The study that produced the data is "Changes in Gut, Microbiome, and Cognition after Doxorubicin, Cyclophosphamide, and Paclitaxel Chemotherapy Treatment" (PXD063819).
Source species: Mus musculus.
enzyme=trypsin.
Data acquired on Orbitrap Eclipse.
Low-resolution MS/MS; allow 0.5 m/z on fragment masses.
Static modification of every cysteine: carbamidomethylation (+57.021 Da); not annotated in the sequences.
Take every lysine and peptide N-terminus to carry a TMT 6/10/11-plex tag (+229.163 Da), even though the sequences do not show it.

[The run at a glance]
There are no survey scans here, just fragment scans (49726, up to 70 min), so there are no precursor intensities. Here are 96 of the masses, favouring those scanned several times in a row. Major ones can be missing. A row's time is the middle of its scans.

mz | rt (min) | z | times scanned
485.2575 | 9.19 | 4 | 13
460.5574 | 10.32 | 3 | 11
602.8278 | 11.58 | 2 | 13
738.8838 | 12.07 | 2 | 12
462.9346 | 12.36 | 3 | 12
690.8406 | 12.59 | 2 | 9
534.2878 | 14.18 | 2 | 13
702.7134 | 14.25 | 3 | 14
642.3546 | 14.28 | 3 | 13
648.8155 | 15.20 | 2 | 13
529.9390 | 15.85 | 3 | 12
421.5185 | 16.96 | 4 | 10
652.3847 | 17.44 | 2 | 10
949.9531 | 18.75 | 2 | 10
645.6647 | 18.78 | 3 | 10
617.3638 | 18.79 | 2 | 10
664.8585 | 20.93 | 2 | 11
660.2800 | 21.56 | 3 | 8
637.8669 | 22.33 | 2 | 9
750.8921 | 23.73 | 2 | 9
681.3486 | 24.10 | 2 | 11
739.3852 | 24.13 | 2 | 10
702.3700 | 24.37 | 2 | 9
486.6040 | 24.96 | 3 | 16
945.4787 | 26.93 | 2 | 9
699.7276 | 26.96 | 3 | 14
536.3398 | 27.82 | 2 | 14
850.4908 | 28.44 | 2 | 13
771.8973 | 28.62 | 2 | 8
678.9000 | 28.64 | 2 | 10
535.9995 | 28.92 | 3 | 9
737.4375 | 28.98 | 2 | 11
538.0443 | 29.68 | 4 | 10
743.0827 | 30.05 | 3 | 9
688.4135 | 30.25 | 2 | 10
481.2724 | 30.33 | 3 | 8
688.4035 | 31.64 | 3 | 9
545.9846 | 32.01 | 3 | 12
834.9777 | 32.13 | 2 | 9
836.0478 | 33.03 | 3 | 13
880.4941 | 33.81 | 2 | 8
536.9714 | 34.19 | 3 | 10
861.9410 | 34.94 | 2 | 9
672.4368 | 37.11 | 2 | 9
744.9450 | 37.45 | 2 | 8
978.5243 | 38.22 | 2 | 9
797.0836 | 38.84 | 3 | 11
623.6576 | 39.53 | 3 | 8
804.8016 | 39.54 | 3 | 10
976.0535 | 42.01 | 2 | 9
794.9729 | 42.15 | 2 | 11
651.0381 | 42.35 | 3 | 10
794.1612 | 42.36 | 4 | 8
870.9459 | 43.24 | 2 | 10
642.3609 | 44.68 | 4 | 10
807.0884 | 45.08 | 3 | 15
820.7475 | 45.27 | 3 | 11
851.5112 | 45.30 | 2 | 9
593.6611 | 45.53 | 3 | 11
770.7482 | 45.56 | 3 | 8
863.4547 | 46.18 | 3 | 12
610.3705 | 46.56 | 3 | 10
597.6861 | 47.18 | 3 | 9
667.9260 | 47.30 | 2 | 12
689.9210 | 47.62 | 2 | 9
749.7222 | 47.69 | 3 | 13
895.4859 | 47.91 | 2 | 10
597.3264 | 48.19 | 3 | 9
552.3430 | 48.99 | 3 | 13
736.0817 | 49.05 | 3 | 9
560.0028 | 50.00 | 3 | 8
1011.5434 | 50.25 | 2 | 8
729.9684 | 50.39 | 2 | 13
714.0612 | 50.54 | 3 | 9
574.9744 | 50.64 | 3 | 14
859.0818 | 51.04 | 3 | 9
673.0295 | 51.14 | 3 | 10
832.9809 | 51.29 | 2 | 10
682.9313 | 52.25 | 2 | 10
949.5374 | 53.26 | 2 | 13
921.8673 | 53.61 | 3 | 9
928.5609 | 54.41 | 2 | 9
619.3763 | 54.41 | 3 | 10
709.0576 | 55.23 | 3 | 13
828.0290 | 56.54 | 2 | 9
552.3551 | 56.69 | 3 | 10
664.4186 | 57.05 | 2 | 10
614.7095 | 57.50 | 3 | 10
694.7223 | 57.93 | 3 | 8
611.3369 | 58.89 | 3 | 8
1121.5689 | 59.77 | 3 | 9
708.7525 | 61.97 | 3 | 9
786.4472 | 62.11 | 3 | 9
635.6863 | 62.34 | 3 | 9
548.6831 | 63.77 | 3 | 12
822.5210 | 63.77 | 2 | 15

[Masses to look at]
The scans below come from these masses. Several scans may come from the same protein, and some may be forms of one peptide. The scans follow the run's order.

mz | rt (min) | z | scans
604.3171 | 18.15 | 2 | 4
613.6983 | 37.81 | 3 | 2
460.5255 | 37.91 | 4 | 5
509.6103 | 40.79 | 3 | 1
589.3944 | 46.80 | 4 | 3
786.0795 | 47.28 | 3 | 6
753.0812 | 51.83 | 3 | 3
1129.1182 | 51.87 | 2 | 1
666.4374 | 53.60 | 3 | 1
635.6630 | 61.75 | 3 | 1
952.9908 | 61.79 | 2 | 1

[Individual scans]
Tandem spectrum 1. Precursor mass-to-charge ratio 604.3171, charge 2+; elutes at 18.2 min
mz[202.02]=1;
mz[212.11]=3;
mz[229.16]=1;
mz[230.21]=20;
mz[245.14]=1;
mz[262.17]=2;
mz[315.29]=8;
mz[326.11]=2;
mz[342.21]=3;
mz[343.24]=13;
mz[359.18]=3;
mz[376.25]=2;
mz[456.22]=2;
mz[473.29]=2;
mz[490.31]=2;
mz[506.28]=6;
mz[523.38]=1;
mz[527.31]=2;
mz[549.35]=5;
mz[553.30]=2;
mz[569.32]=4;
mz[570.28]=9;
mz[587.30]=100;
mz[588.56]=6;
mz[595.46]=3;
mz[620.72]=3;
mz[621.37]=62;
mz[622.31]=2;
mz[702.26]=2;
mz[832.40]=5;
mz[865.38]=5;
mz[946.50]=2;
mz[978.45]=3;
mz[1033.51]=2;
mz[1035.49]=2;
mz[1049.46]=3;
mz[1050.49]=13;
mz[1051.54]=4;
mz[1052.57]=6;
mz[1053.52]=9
Peak identities: y2 +SR (262.17), y3 +N (376.25), y5 +PN (587.30), y7 +YD (865.38), b1 +I (343.24), b2 +Y (506.28), b3 +D (621.37), b5 +PN (832.40), b6 +N (946.50), b7 +S (1033.51), y3-NH3 (359.18), y4-NH3 (473.29), y5-H2O (569.32), y5-NH3 (570.28), a1 (315.29), p-H2O++ (595.46), b3 isotope (622.31)
Call: IYDPNNSR [99%]
Source protein: Sucrase-isomaltase, intestinal (Mgam, A0A571BF69)

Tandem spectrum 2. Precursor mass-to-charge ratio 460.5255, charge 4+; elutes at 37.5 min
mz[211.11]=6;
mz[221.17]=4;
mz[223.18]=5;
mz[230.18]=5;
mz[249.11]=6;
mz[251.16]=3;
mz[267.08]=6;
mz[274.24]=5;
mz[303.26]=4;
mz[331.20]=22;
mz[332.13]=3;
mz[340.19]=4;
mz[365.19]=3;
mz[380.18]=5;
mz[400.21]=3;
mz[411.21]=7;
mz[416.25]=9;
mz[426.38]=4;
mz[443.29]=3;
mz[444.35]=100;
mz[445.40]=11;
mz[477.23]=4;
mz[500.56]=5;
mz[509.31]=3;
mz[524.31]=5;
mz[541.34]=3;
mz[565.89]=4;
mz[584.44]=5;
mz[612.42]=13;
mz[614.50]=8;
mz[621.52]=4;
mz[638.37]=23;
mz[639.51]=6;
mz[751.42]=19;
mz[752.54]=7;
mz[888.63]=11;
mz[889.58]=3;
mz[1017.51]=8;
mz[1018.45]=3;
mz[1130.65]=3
Peak identities: y2 +VR (274.24), y3 +H (411.21), y4 +L (524.31), y5 +N (638.37), y6 +I (751.42), y7 +H (888.63), y8 +E (1017.51), y8++ (509.31), y9 +L (1130.65), y9++ (565.89), y10++ +P (614.50), b1 +T (331.20), b2 +L (444.35), b3 +P (541.34), b4 +A (612.42), a1 (303.26), a2 (416.25), b2 isotope (445.40), y5 isotope (639.51), y6 isotope (752.54), y7 isotope (889.58), y8 isotope (1018.45)
Call: TLPAPLEHINLHVR [99%]
Source protein: Sucrase-isomaltase, intestinal (Mgam, A0A571BF69)

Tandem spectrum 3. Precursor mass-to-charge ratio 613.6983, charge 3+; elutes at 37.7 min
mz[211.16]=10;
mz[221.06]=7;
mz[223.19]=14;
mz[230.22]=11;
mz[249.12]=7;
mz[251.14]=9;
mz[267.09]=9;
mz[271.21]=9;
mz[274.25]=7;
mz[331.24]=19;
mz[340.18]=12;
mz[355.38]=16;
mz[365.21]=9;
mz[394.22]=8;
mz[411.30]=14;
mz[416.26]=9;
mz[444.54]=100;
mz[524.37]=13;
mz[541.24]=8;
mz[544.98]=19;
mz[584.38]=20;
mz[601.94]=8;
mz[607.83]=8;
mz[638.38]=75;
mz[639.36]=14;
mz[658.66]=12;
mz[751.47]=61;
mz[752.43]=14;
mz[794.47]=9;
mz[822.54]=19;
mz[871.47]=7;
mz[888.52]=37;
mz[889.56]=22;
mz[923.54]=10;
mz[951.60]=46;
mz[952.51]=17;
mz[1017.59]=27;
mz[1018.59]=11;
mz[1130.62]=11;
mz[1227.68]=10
The same neutral mass as scan 2, at another charge and at about the same time. Recurring here: scan 2's y2, y3, y4, y5, y6, y7, y8 and y9.
Peak identities: y2 +VR (274.25), y3 +H (411.30), y4 +L (524.37), y5 +N (638.38), y6 +I (751.47), y7 +H (888.52), y7++ (444.54), y8 +E (1017.59), y8+++ (340.18), y9 +L (1130.62), y10 +P (1227.68), b1 +T (331.24), b3 +LP (541.24), b3++ (271.21), b5++ +AP (355.38), b6 +L (822.54), b7 +E (951.60), b8++ +H (544.98), b10++ +IN (658.66), y3-NH3 (394.22), y7-NH3 (871.47), a2 (416.26), a4 (584.38), p-H2O+++ (607.83), y5 isotope (639.36), y6 isotope (752.43), y7 isotope (889.56), b7 isotope (952.51), y8 isotope (1018.59)
Call: TLPAPLEHINLHVR [99%]
Source protein: Sucrase-isomaltase, intestinal (Mgam, A0A571BF69)

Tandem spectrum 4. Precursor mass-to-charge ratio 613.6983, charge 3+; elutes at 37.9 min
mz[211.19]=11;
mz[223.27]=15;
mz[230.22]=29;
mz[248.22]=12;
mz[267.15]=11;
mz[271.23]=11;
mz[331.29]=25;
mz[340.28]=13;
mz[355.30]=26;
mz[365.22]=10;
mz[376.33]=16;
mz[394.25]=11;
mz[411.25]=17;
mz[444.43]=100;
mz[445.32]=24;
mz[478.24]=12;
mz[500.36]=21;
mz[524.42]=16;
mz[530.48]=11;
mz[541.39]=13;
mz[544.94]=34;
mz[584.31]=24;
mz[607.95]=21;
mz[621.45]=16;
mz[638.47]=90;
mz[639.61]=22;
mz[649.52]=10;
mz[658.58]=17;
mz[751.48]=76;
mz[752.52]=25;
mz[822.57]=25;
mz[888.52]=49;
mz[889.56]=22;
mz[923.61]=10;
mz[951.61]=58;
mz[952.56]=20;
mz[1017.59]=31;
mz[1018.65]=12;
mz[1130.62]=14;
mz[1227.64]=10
Same precursor as scan 3 and at about the same time. The peaks in common include scan 3's y4, y5, y6, y7, y8, y8+++, y9 and y10.
Peak identities: y3 +HVR (411.25), y4 +L (524.42), y5 +N (638.47), y6 +I (751.48), y6++ (376.33), y7 +H (888.52), y8 +E (1017.59), y8+++ (340.28), y9 +L (1130.62), y10 +P (1227.64), b1 +T (331.29), b2 +L (444.43), b3 +P (541.39), b3++ (271.23), b5++ +AP (355.30), b6 +L (822.57), b7 +E (951.61), b8++ +H (544.94), b10++ +IN (658.58), y3-NH3 (394.25), y5-NH3 (621.45), y8-H2O++ (500.36), b10-H2O++ (649.52), p-H2O+++ (607.95), b2 isotope (445.32), y5 isotope (639.61), y6 isotope (752.52), y7 isotope (889.56), b7 isotope (952.56), y8 isotope (1018.65)
Call: TLPAPLEHINLHVR [99%]
Source protein: Sucrase-isomaltase, intestinal (Mgam, A0A571BF69)

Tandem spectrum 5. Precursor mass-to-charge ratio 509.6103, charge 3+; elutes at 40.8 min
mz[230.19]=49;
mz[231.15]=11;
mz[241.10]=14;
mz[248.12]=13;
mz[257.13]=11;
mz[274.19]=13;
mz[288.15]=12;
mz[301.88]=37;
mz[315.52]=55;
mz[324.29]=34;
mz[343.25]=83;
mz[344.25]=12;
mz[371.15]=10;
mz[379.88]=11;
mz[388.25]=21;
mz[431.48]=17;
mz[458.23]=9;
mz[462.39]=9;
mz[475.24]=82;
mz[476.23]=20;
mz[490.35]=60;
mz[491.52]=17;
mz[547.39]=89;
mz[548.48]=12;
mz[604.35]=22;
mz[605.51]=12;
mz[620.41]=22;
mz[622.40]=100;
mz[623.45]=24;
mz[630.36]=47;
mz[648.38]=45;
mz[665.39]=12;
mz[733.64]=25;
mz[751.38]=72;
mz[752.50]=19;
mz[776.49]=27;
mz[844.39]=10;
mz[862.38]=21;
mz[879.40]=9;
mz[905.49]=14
Peak identities: y2 +VR (274.19), y3 +N (388.25), y4 +S (475.24), y5 +F (622.40), y6 +E (751.38), y7 +Q (879.40), b1 +I (343.25), b2 +F (490.35), b3 +G (547.39), b4 +T (648.38), b5 +Q (776.49), b6 +E (905.49), y2-NH3 (257.13), y4-NH3 (458.23), y5-H2O (604.35), y7-NH3 (862.38), b4-H2O (630.36), b5-H2O++ (379.88), a2 (462.39), a4 (620.41), y4 isotope (476.23), b2 isotope (491.52), b3 isotope (548.48), y5-H2O isotope (605.51), y5 isotope (623.45), y6 isotope (752.50)
Call: IFGTQEFSNVR [99%]
Source protein: Sucrase-isomaltase, intestinal (Mgam, A0A571BF69)

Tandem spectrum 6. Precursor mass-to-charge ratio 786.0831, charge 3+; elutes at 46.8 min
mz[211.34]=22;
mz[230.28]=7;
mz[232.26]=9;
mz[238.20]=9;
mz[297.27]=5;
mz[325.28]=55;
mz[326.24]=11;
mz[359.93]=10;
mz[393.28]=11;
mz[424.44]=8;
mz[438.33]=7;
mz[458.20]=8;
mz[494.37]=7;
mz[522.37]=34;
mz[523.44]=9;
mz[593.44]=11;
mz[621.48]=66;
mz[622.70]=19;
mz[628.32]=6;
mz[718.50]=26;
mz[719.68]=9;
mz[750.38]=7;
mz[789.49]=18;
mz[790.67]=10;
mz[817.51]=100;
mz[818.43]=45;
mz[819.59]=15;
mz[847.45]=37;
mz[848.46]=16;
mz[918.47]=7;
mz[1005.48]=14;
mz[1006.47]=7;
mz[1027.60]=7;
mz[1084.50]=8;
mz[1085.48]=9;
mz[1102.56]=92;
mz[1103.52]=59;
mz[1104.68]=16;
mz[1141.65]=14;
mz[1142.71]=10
Peak identities: y2 +GR (232.26), y4++ +NE (238.20), y7 +SST (750.38), y8 +P (847.45), y8++ (424.44), y9 +A (918.47), y10 +S (1005.48), y11 +P (1102.56), b1 +Y (393.28), b2 +E (522.37), b3 +V (621.48), b4 +P (718.50), b4++ (359.93), b5 +V (817.51), b7 +PL (1027.60), b8 +N (1141.65), y4-NH3 (458.20), y11-H2O (1084.50), a3 (593.44), a5 (789.49), b2 isotope (523.44), b4 isotope (719.68), b5 isotope (818.43), y8 isotope (848.46), y10 isotope (1006.47), y11 isotope (1103.52), b8 isotope (1142.71)
Call: YEVPVPLNIPSAPSSTNEGR [99%]
Source protein: Sucrase-isomaltase, intestinal (Mgam, A0A571BF69)

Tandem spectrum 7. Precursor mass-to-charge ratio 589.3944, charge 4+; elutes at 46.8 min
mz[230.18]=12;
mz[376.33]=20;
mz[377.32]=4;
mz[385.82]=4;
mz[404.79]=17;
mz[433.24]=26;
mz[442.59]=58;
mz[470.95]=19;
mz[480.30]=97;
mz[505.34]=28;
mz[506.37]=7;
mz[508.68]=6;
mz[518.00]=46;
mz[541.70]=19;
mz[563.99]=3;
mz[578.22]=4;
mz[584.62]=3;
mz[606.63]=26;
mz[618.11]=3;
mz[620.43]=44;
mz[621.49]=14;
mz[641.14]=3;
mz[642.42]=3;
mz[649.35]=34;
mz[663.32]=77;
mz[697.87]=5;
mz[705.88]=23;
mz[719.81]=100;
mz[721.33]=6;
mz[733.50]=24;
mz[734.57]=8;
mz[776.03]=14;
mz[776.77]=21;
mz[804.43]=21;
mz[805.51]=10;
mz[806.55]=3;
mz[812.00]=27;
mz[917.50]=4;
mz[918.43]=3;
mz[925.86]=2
Peak identities: y1 +K (376.33), y2 +E (505.34), y3 +D (620.43), y4 +L (733.50), y5 +A (804.43), y6 +I (917.50), y11++ (705.88), b5++ (606.63), b6++ +L (663.32), b6+++ (442.59), b7++ +L (719.81), b7+++ (480.30), b8++ +I (776.03), b8+++ (518.00), b9++ +A (812.00), b9+++ (541.70), b11++ +LD (925.86), y1 isotope (377.32), y2 isotope (506.37), y3 isotope (621.49), y4 isotope (734.57), y5 isotope (805.51), y6 isotope (918.43)
Call: KKPLGLLIALDEK [99%]
Source protein: Sucrase-isomaltase, intestinal (Mgam, A0A571BF69)

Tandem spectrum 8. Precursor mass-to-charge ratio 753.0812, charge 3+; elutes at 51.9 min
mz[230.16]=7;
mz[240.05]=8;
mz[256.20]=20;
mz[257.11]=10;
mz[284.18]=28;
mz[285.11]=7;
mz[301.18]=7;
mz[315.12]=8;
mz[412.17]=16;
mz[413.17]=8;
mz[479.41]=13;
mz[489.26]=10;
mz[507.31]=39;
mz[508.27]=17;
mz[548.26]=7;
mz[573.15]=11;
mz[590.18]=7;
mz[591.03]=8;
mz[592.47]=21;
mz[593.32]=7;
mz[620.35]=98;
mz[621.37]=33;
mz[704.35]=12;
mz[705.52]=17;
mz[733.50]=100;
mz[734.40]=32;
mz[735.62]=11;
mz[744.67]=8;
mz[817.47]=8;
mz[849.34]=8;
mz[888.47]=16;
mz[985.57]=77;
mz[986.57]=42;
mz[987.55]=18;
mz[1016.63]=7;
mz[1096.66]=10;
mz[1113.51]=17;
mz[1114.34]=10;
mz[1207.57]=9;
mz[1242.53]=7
Peak identities: y4 (489.26), y5 +T (590.18), y6 +N (704.35), y7 +L (817.47), y8 +A (888.47), y9 +P (985.57), y10 +Q (1113.51), b3 +GGY (507.31), b4 +I (620.35), b5 +L (733.50), b7 +PW (1016.63), y10-H2O++ (548.26), a3 (479.41), y12-H2O++ or a5 (705.52), b3 isotope (508.27), b5 isotope (734.40), y9 isotope (986.57), y10 isotope (1114.34)
Call: GGYILPWQQPALNTNLSR [99%]
Source protein: Sucrase-isomaltase, intestinal (Mgam, A0A571BF69)

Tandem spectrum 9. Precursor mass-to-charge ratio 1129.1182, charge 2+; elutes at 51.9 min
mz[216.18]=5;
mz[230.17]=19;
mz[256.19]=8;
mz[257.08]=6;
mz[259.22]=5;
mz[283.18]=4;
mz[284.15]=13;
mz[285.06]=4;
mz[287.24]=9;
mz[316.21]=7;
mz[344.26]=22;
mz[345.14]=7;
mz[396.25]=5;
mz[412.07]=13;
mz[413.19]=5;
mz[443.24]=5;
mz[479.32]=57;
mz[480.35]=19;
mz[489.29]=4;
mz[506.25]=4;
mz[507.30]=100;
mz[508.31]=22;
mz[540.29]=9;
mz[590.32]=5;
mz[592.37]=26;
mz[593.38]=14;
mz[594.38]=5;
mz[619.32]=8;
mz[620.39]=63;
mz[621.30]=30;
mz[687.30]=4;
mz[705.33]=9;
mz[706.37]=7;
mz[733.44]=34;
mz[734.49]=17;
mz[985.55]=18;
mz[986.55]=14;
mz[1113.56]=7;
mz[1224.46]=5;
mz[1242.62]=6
The same neutral mass as scan 8, in a different charge state and at about the same time. Shared peaks include that scan's b3, b4, b5, y5, y9 and y10.
Peak identities: y5 (590.32), y9 (985.55), y10 +Q (1113.56), b1 +G (287.24), b2 +G (344.26), b3 +Y (507.30), b4 +I (620.39), b5 +L (733.44), y6-NH3 (687.30), a1 (259.22), a2 (316.21), a3 (479.32), a4 (592.37), a5 or y12-H2O++ (705.33), b3 isotope (508.31), b4 isotope (621.30), b5 isotope (734.49), y9 isotope (986.55)
Call: GGYILPWQQPALNTNLSR [99%]
Source protein: Sucrase-isomaltase, intestinal (Mgam, A0A571BF69)

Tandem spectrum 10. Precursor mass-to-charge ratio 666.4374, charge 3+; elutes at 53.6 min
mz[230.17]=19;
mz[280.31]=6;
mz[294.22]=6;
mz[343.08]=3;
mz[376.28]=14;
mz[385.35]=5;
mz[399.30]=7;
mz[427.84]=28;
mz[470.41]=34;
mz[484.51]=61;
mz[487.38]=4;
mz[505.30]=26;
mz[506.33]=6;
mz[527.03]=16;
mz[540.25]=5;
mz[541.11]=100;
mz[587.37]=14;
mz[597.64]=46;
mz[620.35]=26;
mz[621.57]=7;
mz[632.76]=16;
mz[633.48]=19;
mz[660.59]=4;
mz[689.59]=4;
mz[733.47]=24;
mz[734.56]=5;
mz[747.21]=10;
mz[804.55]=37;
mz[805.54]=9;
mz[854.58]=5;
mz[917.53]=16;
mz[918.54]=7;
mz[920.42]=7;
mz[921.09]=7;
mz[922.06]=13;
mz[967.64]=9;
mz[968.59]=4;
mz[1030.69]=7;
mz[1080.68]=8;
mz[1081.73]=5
Compared with scan 7, the neutral mass is about 357.26 Da lighter. The peaks in common include scan 7's y1, y2, y3, y4, y5 and y6. Shifted by that mass, divided by the ion's charge: scan 7's b5++ to 427.84 (b4++ here), b6++ to 484.51 (b5++ here), b7++ to 541.11 (b6++ here), b8++ to 597.64 (b7++ here), b11++ to 747.21 (b10++ here).
Peak identities: y1 +K (376.28), y2 +E (505.30), y3 +D (620.35), y4 +L (733.47), y5 +A (804.55), y6 +I (917.53), y7 +L (1030.69), b1 +K (587.37), b1++ (294.22), b3++ +PL (399.30), b4 +G (854.58), b4++ (427.84), b5 +L (967.64), b5++ (484.51), b6 +L (1080.68), b6++ (541.11), b7++ +I (597.64), b8++ +A (632.76), b9++ +L (689.59), b10++ +D (747.21), y2-H2O (487.38), p-H2O+++ (660.59), y2 isotope (506.33), y4 isotope (734.56), y5 isotope (805.54), y6 isotope (918.54), b5 isotope (968.59), b6 isotope (1081.73)
Call: KPLGLLIALDEK [99%]
Source protein: Sucrase-isomaltase, intestinal (Mgam, A0A571BF69)

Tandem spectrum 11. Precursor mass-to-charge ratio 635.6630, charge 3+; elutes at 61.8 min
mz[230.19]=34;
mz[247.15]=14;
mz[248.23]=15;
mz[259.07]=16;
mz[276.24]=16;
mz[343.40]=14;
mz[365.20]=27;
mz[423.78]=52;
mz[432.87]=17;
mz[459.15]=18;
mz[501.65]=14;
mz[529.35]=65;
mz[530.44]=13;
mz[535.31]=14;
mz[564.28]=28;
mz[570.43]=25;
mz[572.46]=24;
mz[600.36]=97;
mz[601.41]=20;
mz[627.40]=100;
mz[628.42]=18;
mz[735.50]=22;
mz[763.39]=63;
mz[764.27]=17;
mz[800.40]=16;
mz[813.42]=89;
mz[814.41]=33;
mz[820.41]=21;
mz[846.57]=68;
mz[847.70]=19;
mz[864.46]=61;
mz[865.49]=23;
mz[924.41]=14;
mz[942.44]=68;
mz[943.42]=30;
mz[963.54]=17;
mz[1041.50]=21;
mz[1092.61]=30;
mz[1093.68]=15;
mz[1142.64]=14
Peak identities: y2 +TR (276.24), y4 +FF (570.43), y5 +G (627.40), y6 +W (813.42), y7 +E (942.44), y8 +V (1041.50), y9 +T (1142.64), b1 +L (343.40), b3 +GE (529.35), b4 +A (600.36), b5 +Y (763.39), b6 +T (864.46), b6++ (432.87), b7 +V (963.54), b8 +E (1092.61), y2-NH3 (259.07), y7-H2O (924.41), b3 isotope (530.44), b4 isotope (601.41), y5 isotope (628.42), b5 isotope (764.27), y6 isotope (814.41), b6 isotope (865.49), y7 isotope (943.42), b8 isotope (1093.68)
Call: LGEAYTVEWGFFTR [99%]
Source protein: Sucrase-isomaltase, intestinal (Mgam, A0A571BF69)

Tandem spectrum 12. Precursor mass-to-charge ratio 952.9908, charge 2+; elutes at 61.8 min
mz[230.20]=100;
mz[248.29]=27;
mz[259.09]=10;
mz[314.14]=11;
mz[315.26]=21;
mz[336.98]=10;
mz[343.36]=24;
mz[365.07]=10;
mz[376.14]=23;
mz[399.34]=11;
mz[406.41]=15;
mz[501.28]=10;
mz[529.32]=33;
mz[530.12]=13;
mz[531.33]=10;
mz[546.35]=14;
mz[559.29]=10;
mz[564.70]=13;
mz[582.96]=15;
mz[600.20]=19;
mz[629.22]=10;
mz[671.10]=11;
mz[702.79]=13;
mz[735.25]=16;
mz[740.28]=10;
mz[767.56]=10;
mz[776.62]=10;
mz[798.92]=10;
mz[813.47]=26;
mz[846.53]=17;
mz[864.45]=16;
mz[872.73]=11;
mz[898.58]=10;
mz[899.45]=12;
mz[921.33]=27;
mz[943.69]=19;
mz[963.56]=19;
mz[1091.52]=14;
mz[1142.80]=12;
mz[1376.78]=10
The same neutral mass as scan 11, in a different charge state and at about the same time. Recurring here: that scan's b1, b3, b6, b7 and y6.
Peak identities: y6 (813.47), y11 (1376.78), b1 +L (343.36), b3 +GE (529.32), b6 +AYT (864.45), b7 +V (963.56), y2-NH3 (259.09), b6-H2O (846.53), a1 (315.26), a3 (501.28)
Call: LGEAYTVEWGFFTR [99%]
Source protein: Sucrase-isomaltase, intestinal (Mgam, A0A571BF69)

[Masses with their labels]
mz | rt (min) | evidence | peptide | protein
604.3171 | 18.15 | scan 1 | IYDPNNSR | Mgam
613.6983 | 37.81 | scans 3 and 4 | TLPAPLEHINLHVR | Mgam
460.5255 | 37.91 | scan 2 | TLPAPLEHINLHVR | Mgam
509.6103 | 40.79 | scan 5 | IFGTQEFSNVR | Mgam
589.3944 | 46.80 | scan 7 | KKPLGLLIALDEK | Mgam
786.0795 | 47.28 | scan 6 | YEVPVPLNIPSAPSSTNEGR | Mgam
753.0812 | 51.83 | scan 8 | GGYILPWQQPALNTNLSR | Mgam
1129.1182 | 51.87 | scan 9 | GGYILPWQQPALNTNLSR | Mgam
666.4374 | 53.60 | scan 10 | KPLGLLIALDEK | Mgam
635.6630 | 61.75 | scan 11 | LGEAYTVEWGFFTR | Mgam
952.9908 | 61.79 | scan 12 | LGEAYTVEWGFFTR | Mgam

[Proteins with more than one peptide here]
- Scans 1, 2, 3, 4, 5, 6, 7, 8, 9, 10, 11 and 12: 8 peptides of Sucrase-isomaltase, intestinal (Mgam, A0A571BF69). These scans cover residues 1672-1716, 1773-1783, 1815-1828 and 1923-1950 of its 3616 residues.